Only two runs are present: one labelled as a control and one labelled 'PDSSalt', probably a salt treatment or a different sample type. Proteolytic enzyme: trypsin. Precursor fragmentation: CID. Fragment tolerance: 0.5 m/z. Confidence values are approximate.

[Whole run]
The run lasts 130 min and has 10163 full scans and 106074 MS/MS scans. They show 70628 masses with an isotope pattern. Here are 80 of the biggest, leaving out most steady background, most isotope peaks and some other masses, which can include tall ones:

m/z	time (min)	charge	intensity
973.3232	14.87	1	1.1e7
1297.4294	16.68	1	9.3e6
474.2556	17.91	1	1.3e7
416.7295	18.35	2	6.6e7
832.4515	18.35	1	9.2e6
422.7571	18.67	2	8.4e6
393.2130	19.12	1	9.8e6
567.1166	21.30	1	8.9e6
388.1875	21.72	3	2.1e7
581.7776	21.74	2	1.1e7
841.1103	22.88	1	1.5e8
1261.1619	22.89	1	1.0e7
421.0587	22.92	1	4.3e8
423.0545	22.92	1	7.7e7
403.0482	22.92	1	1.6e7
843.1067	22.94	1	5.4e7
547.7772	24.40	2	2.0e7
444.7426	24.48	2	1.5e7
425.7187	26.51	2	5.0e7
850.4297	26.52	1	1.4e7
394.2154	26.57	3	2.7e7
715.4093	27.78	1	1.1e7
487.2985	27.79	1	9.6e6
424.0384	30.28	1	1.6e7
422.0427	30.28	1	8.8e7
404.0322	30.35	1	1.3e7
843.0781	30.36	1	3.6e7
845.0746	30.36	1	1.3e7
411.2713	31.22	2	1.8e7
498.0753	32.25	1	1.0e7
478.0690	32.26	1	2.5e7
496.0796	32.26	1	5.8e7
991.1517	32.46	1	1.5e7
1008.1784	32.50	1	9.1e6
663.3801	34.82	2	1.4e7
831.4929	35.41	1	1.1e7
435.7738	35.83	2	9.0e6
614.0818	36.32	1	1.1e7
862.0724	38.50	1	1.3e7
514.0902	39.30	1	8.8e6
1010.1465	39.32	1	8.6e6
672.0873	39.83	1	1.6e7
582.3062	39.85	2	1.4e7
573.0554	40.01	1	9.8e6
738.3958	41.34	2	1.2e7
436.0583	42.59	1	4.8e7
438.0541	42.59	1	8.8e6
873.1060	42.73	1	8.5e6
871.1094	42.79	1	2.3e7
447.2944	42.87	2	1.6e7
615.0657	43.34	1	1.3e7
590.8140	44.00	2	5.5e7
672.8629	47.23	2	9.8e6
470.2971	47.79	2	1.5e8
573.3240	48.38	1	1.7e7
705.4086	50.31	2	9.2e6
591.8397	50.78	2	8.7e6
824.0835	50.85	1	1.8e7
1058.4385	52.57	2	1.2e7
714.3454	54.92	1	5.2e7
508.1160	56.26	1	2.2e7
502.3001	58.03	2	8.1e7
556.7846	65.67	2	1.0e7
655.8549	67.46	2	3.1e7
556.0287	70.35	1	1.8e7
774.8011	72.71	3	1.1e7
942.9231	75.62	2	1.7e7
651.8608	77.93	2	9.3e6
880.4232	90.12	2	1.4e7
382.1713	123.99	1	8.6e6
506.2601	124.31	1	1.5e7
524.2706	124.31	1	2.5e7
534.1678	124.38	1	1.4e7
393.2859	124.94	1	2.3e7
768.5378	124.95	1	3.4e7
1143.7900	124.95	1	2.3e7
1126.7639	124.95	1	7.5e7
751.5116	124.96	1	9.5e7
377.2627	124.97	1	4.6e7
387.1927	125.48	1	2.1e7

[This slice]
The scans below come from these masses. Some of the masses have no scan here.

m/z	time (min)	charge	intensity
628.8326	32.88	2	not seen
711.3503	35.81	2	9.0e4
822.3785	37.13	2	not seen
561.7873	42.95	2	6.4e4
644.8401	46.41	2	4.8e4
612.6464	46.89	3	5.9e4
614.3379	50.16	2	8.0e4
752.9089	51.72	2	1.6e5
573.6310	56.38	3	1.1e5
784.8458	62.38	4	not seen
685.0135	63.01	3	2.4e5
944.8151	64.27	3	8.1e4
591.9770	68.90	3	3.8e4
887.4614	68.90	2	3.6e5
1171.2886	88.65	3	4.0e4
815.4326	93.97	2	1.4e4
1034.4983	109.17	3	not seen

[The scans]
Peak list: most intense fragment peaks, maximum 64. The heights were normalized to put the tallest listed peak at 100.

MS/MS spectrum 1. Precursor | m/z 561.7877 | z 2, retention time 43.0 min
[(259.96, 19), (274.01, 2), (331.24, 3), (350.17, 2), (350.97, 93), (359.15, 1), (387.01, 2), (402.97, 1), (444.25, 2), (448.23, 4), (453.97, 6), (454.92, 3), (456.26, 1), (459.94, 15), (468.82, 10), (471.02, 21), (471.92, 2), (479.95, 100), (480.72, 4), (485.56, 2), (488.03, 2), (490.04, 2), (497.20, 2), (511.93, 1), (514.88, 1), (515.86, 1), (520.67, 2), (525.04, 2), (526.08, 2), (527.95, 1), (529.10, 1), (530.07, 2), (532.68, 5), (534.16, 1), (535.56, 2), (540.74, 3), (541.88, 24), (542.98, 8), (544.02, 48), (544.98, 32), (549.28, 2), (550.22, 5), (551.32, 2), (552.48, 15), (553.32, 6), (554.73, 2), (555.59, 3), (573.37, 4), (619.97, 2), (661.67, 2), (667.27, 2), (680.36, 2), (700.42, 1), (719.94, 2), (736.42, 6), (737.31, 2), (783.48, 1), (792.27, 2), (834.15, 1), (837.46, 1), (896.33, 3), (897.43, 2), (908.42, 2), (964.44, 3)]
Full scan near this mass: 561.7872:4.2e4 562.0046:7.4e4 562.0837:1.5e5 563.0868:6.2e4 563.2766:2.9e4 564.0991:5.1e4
Peptide: SADLYELPSK (prob. 0.90)
Labelled peaks: 331.24 y3, 550.22 b5, 551.32 b5 M+1, 552.48 p-H2O 2+, 573.37 y5, 736.42 y6, 737.31 y6 M+1, 792.27 b7, 964.44 y8

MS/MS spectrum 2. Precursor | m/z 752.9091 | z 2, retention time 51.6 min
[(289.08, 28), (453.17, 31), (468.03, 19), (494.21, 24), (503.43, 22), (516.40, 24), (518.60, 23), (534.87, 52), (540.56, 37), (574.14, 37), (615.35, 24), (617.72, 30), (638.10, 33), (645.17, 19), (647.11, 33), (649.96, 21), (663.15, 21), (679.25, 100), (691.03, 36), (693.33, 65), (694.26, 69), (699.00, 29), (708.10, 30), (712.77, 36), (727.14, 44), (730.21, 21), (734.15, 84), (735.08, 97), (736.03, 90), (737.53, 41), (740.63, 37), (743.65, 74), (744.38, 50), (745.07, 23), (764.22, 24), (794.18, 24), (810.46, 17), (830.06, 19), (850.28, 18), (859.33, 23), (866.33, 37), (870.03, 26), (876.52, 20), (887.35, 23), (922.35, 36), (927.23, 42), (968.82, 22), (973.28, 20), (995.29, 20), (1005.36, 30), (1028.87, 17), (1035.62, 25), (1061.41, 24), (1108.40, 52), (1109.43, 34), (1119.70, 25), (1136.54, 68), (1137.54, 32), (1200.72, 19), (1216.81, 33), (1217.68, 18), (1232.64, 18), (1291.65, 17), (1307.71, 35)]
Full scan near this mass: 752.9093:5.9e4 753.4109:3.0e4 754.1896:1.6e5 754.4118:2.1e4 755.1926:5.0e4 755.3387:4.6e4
Peptide: VVGITINEYQVNR (prob. 0.98)
Labelled peaks: 289.08 y2, 516.40 y4, 679.25 y5, 743.65 p-H2O 2+, 922.35 y7, 1035.62 y8, 1136.54 y9, 1137.54 y9 M+1, 1232.64 y10-NH3

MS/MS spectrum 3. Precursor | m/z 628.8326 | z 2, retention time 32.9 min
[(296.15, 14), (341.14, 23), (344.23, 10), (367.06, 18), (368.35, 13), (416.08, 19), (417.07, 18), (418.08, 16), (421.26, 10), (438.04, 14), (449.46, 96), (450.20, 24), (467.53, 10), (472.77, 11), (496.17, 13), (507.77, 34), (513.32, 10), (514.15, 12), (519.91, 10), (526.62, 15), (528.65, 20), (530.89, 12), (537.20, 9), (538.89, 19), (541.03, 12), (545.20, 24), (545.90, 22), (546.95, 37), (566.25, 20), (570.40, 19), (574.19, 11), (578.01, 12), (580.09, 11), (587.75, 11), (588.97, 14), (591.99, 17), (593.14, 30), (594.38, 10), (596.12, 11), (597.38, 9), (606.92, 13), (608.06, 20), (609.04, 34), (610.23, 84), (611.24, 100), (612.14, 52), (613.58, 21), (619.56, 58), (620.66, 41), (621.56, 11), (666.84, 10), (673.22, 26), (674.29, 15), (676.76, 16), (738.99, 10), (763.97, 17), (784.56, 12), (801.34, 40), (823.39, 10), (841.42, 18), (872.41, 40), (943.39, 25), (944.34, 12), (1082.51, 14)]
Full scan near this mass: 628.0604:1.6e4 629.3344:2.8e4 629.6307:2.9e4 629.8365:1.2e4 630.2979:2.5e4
Peptide: ELAAAQQELQR (prob. 0.99)
Labelled peaks: 296.15 b3-H2O, 367.06 b4-H2O, 416.08 y3, 507.77 y9 2+, 545.20 y4, 566.25 b6-H2O, 619.56 p-H2O 2+, 673.22 y5, 674.29 y5 M+1, 801.34 y6, 823.39 b8-H2O, 841.42 b8, 872.41 y7, 943.39 y8, 944.34 y8 M+1, 1082.51 b10

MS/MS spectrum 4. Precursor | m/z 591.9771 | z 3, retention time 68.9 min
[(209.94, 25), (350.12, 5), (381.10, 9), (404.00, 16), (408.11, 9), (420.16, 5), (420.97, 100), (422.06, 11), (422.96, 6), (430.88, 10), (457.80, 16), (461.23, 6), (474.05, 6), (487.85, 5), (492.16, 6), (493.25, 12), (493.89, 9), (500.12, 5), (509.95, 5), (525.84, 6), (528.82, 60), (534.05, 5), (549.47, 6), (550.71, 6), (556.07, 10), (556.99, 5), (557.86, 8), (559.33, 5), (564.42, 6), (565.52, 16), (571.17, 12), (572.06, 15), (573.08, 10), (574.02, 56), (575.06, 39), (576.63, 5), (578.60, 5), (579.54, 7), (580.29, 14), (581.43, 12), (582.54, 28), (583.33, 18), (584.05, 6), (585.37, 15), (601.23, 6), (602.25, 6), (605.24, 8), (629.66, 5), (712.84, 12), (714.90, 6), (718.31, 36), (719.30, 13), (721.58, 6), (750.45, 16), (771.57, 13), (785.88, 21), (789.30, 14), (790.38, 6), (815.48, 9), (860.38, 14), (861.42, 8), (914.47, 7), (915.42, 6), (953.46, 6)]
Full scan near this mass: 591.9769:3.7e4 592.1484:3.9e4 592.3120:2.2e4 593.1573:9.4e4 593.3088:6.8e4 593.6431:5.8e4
Peptide: YWIAALPVADDNVAAGK (prob. 0.99)
Labelled peaks: 350.12 b2, 430.88 y9 2+, 457.80 b8 2+, 493.25 b9 2+, 528.82 y11 2+, 550.71 b10 2+, 559.33 y6, 585.37 y12 2+, 605.24 b5, 712.84 y15 2+, 714.90 b13 2+, 718.31 b6, 719.30 b6 M+1, 750.45 b14 2+, 785.88 b15 2+, 789.30 y8, 790.38 y8 M+1, 815.48 b7, 860.38 y9, 861.42 y9 M+1, 914.47 b8

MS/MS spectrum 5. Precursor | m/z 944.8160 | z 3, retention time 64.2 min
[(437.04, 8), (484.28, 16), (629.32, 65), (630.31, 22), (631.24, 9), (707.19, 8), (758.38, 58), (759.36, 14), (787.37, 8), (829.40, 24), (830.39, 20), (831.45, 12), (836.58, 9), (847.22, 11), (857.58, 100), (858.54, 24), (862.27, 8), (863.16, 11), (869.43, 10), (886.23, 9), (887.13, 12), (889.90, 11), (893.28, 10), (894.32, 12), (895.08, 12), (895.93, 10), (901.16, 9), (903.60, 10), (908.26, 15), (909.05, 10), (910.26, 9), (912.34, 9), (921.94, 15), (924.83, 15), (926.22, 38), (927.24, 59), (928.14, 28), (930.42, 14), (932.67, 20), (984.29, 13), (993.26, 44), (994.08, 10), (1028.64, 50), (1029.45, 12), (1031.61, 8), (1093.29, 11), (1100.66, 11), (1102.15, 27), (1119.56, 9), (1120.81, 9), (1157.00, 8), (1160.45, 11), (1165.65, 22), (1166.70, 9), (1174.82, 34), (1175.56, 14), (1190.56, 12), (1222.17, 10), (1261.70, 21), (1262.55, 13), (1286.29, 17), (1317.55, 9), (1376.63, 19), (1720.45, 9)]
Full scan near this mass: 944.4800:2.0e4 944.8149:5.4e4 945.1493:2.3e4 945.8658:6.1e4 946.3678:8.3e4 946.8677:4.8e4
Peptide: no peptide assigned

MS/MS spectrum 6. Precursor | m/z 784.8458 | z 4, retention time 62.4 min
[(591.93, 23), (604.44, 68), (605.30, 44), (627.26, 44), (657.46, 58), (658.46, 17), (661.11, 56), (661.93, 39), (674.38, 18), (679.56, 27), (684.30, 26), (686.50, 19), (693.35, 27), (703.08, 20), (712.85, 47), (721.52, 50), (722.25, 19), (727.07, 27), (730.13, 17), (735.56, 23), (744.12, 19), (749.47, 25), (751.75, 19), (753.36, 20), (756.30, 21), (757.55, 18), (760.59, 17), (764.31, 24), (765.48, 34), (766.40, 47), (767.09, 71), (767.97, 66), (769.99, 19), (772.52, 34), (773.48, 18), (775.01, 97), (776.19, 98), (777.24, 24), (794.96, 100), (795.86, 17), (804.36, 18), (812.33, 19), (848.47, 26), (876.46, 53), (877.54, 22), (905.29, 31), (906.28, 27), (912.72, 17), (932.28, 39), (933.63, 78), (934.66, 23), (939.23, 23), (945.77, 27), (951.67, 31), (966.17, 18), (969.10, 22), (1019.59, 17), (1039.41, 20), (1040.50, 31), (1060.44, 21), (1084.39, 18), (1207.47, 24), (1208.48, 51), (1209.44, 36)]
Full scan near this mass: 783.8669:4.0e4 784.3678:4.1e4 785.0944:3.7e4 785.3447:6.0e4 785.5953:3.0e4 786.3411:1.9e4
Peptide: DGLMATHDEETANYFQGTDVHC[Carbamidomethyl]VLC[Carbamidomethyl]PR (prob. 0.90)
Labelled peaks: 657.46 y11 2+, 693.35 b13 2+, 721.52 y12 2+, 775.01 b14 2+, 794.96 y13 2+, 804.36 y6, 848.47 b15 2+, 876.46 y14 2+, 912.72 b16 2+, 933.63 y15 2+, 969.10 y16 2+, 1019.59 y17 2+, 1040.50 y8

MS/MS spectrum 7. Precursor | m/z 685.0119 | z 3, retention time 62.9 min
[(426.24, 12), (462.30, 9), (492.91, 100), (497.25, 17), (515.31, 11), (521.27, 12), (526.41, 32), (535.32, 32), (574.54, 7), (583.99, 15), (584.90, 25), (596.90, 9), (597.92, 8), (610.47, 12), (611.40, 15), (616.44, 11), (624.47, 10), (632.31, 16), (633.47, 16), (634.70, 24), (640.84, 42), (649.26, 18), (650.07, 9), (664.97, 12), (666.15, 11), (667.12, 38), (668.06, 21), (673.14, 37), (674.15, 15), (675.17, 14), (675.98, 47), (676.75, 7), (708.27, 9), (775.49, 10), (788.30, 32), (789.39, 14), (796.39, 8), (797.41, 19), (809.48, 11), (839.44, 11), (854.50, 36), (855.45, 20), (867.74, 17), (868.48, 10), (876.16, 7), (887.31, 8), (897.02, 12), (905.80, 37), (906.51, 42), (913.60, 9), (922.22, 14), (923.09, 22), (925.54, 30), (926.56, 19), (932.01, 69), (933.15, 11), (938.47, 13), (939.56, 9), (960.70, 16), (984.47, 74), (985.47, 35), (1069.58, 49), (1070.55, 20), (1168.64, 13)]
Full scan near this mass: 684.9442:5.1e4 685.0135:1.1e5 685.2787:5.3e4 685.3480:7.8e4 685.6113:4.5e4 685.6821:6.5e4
Peptide: LEAFHIQTEPVIDYYSK (prob. 0.90)
Labelled peaks: 492.91 y8 2+, 526.41 b9-H2O 2+, 535.32 b9 2+, 583.99 b10 2+, 624.47 b11-H2O 2+, 788.30 y6, 789.39 y6 M+1, 839.44 b7, 887.31 y7, 905.80 y15 2+, 984.47 y8, 985.47 y8 M+1, 1069.58 b9, 1070.55 b9 M+1

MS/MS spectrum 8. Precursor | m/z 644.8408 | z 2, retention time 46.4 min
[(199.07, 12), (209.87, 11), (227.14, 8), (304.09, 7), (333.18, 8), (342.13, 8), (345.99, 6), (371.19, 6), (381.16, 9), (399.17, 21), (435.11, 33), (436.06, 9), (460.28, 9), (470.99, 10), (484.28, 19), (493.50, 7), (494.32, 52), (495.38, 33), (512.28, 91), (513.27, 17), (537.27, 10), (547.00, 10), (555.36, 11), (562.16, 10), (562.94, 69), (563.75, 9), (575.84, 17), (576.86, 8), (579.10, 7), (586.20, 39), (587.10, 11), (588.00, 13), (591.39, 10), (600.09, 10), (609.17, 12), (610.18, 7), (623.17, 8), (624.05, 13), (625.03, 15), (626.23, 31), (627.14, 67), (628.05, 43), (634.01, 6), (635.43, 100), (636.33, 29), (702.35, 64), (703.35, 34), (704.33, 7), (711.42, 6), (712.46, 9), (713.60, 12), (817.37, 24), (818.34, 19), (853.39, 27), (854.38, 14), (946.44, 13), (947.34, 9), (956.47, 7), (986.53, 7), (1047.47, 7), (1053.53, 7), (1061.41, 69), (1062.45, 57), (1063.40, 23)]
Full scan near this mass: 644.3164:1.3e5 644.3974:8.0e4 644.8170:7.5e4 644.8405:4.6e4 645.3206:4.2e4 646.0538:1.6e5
Peptide: LLDEDGTLVSAR (prob. 0.98)
Labelled peaks: 199.07 a2, 227.14 b2, 333.18 y3, 342.13 b3, 470.99 b4, 586.20 b5, 587.10 b5 M+1, 635.43 p-H2O 2+, 703.35 y7, 704.33 y7 M+1, 956.47 b9, 1062.45 y10, 1063.40 y10 M+1

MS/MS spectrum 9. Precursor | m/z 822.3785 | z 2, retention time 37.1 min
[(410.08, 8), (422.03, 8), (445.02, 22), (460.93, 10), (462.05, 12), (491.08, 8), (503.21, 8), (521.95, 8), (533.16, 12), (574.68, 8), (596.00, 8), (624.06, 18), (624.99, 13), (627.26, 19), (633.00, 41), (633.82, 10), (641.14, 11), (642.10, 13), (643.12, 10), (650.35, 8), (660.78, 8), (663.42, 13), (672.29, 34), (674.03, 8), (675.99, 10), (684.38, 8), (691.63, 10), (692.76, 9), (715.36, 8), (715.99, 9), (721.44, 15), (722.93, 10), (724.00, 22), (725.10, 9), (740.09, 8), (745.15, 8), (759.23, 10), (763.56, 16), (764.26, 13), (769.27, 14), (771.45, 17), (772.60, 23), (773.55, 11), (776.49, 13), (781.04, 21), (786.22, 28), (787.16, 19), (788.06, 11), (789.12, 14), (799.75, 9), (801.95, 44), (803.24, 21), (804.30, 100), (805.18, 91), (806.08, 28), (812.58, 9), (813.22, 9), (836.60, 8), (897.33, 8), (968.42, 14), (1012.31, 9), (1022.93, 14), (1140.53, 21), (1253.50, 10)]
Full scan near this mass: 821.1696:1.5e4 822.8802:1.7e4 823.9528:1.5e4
Peptide: VC[Carbamidomethyl]MLGDAQHVEEAGK (prob. 0.85) / something else (prob. 0.15)
Labelled peaks: 533.16 y5 or a5, 627.26 y12 2+, 769.27 y7, 813.22 p-H2O 2+, 897.33 y8, 968.42 y9, 1012.31 b9, 1140.53 y11, 1253.50 y12

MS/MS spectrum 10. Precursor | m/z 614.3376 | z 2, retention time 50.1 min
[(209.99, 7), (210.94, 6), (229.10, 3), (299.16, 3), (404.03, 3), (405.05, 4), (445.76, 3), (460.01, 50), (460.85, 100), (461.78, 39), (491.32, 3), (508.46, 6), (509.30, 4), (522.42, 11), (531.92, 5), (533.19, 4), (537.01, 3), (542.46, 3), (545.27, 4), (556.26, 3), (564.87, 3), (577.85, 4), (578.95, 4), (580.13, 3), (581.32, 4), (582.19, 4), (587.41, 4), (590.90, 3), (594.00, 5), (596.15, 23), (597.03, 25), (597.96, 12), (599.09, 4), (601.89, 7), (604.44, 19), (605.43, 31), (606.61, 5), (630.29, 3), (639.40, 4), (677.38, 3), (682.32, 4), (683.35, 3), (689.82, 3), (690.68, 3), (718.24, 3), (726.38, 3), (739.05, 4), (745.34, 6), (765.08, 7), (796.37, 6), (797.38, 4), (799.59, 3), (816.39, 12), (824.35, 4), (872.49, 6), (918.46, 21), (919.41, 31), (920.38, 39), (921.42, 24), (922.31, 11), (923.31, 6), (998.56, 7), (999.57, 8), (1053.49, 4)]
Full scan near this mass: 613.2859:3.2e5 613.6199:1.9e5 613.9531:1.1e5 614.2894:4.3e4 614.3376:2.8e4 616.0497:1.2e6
Peptide: ALNLADDQVLR (prob. 0.90)
Labelled peaks: 299.16 b3, 522.42 y9 2+, 581.32 b6-NH3, 605.43 p-H2O 2+, 630.29 y5, 745.34 y6, 816.39 y7, 824.35 b8-NH3, 1053.49 b10

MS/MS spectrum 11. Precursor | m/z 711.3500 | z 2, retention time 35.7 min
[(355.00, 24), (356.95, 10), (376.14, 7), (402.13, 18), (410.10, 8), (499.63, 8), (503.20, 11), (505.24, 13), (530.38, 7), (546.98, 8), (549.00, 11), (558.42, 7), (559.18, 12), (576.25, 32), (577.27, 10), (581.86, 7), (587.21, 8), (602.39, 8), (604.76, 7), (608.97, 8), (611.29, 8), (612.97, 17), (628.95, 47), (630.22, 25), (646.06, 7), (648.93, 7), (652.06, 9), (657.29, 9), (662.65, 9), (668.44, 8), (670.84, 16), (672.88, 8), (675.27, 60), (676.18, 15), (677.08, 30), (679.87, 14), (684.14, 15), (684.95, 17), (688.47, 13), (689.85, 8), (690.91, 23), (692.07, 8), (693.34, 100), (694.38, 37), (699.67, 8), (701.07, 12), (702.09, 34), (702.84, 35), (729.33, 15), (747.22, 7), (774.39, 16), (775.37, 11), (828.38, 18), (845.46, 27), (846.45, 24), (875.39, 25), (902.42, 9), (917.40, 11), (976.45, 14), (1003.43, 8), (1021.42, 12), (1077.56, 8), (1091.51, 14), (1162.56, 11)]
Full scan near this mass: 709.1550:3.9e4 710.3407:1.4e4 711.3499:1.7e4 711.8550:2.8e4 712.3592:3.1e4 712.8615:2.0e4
Peptide: EAGSTMAVVAEQTK (prob. 0.99)
Labelled peaks: 376.14 y3, 505.24 y4, 530.38 y10-H2O 2+, 559.18 b6-H2O or y5-NH3, 576.25 y5, 602.39 y12-H2O 2+, 611.29 y12 2+, 630.22 b7-H2O, 657.29 y6-H2O, 675.27 y6, 676.18 y6 M+1, 702.09 p-H2O 2+, 729.33 b8-H2O, 747.22 b8, 774.39 y7, 828.38 b9-H2O or y8-NH3, 845.46 y8, 917.40 b10, 976.45 y9, 1077.56 y10

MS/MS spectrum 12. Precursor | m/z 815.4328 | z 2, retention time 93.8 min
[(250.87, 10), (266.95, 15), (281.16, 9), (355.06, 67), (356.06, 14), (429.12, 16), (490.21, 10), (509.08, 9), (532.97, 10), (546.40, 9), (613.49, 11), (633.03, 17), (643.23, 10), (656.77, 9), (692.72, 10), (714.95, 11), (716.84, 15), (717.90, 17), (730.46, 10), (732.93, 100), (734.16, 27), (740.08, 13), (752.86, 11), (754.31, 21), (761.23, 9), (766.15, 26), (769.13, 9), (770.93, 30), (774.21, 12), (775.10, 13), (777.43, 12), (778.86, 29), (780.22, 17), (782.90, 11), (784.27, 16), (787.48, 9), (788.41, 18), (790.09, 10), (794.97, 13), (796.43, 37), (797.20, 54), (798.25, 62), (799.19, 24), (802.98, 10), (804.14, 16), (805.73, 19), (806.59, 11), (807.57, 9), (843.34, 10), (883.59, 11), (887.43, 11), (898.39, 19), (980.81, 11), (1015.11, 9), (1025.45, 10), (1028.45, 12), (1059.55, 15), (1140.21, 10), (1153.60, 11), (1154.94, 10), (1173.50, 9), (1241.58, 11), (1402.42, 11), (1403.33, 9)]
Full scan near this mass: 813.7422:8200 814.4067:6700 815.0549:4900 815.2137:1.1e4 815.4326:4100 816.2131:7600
Peptide: GAVDDLDLVIETLEK (prob. 0.90)
Labelled peaks: 490.21 y4, 898.39 b9, 1059.55 y9, 1241.58 b12

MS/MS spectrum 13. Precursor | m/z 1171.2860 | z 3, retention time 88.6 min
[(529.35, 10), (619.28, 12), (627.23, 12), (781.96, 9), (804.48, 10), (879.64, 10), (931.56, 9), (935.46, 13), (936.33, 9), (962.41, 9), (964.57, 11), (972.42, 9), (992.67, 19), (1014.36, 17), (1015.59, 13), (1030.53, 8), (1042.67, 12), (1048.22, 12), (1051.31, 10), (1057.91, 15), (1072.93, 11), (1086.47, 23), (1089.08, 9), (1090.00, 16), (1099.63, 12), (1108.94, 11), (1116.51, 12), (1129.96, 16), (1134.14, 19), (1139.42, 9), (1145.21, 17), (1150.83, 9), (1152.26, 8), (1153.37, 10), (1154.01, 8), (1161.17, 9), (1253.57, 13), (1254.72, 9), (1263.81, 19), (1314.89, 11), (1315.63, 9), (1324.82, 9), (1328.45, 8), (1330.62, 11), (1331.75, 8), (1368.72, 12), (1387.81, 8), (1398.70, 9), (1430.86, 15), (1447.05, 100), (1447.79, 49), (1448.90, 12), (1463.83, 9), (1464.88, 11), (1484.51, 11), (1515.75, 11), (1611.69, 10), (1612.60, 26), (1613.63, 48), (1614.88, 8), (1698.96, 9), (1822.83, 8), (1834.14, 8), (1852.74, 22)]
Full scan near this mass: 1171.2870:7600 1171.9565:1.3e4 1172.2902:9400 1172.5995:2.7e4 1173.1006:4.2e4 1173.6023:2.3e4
Peptide: SGFDVLPPATEAGAAVTGPLPVPLPGSVSDGTAPIPR isolated at M+1 (prob. 0.90)
Labelled peaks: 619.28 b6, 781.96 y16 2+, 935.46 y19 2+, 1072.93 b23 2+, 1099.63 y11 or y23 2+, 1129.96 b24 2+, 1253.57 y13, 1254.72 y13 M+1, 1263.81 y27 2+, 1398.70 y30 2+, 1447.05 y31 2+, 1463.83 y15, 1515.75 b33 2+, 1834.14 b20-H2O

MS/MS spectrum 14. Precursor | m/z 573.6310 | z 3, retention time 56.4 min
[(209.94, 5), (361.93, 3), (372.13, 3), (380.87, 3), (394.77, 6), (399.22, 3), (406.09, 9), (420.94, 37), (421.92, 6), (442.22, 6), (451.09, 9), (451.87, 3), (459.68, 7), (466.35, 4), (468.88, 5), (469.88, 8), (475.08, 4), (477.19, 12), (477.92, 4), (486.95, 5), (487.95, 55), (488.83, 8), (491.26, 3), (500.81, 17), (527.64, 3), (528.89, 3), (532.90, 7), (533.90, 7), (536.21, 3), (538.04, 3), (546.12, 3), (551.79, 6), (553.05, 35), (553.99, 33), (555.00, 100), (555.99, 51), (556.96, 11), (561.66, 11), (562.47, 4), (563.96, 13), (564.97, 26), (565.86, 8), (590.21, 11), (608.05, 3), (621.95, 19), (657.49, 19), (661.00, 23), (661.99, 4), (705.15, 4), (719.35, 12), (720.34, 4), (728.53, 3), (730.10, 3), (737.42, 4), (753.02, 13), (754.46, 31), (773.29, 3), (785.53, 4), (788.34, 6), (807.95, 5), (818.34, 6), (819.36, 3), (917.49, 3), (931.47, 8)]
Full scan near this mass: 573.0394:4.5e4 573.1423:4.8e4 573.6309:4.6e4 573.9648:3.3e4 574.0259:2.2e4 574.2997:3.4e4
Peptide: WHPGNPVLVEIAC[Carbamidomethyl]AR (prob. 0.99)
Labelled peaks: 394.77 b7 2+, 406.09 y3, 451.09 b8 2+, 466.35 y8 2+, 477.19 y4, 500.81 b9 2+, 590.21 y5, 621.95 b11 2+, 657.49 b12 2+, 719.35 y6, 720.34 y6 M+1, 737.42 b13 2+, 788.34 b7, 818.34 y7, 819.36 y7 M+1, 931.47 y8

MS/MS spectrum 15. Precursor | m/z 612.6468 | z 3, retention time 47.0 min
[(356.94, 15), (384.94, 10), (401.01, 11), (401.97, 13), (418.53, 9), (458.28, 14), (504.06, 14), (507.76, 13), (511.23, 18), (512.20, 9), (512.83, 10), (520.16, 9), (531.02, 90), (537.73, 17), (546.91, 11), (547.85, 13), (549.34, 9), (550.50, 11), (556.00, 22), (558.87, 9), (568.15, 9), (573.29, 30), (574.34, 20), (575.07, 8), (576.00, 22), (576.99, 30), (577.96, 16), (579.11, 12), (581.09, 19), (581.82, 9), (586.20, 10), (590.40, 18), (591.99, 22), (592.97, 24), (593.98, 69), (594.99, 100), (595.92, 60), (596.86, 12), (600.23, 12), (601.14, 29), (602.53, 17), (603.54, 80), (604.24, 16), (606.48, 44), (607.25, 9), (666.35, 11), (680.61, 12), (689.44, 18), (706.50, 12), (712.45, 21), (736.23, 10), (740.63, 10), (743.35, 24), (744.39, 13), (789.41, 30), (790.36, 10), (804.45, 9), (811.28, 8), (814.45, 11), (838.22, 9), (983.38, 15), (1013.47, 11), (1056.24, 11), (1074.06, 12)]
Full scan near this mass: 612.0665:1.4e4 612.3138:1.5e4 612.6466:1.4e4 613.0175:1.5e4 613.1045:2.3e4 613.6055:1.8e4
Peptide: C[Carbamidomethyl]PAELAHGANAGLDIAVR isolated at M+1 (prob. 0.99)
Labelled peaks: 458.28 y4 or b4, 511.23 b10 2+, 546.91 b11 2+, 573.29 y5, 606.48 p-H2O 3+, 689.44 b14 2+ or y14 2+, 743.35 y7, 744.39 y7 M+1, 789.41 y16 2+, 814.45 y8, 838.22 y17 2+

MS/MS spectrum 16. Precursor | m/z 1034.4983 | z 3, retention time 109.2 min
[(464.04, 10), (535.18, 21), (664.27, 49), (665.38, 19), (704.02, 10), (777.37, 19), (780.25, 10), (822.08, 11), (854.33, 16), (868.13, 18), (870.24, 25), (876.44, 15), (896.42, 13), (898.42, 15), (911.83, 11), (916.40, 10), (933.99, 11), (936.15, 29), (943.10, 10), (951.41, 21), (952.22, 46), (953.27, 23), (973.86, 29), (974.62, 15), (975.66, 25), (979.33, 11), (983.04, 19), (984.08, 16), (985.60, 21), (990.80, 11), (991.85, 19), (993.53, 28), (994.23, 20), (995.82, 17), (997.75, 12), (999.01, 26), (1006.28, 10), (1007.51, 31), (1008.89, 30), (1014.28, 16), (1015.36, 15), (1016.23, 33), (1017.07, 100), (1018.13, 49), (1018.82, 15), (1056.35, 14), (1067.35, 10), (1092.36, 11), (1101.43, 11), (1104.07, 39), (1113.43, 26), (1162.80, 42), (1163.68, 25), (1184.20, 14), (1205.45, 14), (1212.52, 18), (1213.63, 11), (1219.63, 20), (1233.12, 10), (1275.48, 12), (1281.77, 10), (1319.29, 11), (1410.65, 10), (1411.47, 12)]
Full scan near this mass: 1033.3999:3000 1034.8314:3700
Peptide: EIFGPFQVVTEYSEEQLDLVLEAC[Carbamidomethyl]ER isolated at M+1 (prob. 0.80) / EIFGPFQVVTEYSEDQLELVLEAC[Carbamidomethyl]ER isolated at M+1 (prob. 0.10)
Labelled peaks for the leading candidate: 464.04 y3, 535.18 y4, 664.27 y5, 665.38 y5 M+1, 777.37 y6, 876.44 y7, 991.85 y16 2+, 999.01 b17 2+, 1092.36 y18 2+, 1101.43 b10-NH3, 1104.07 b19-H2O 2+, 1162.80 b20 2+, 1205.45 y20 2+, 1410.65 b12

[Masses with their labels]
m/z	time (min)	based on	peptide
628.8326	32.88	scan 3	ELAAAQQELQR
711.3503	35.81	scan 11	EAGSTMAVVAEQTK
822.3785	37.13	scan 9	VC[Carbamidomethyl]MLGDAQHVEEAGK
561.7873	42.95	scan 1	SADLYELPSK
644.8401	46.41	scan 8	LLDEDGTLVSAR
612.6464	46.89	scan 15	C[Carbamidomethyl]PAELAHGANAGLDIAVR isolated at M+1
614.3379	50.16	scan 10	ALNLADDQVLR
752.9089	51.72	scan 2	VVGITINEYQVNR
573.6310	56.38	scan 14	WHPGNPVLVEIAC[Carbamidomethyl]AR
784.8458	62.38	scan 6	DGLMATHDEETANYFQGTDVHC[Carbamidomethyl]VLC[Carbamidomethyl]PR
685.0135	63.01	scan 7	LEAFHIQTEPVIDYYSK
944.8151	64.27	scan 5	no label
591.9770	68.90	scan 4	YWIAALPVADDNVAAGK
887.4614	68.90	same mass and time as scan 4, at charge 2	YWIAALPVADDNVAAGK
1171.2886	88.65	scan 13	SGFDVLPPATEAGAAVTGPLPVPLPGSVSDGTAPIPR isolated at M+1
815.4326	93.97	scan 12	GAVDDLDLVIETLEK
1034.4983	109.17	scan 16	EIFGPFQVVTEYSEEQLDLVLEAC[Carbamidomethyl]ER isolated at M+1 (uncertain)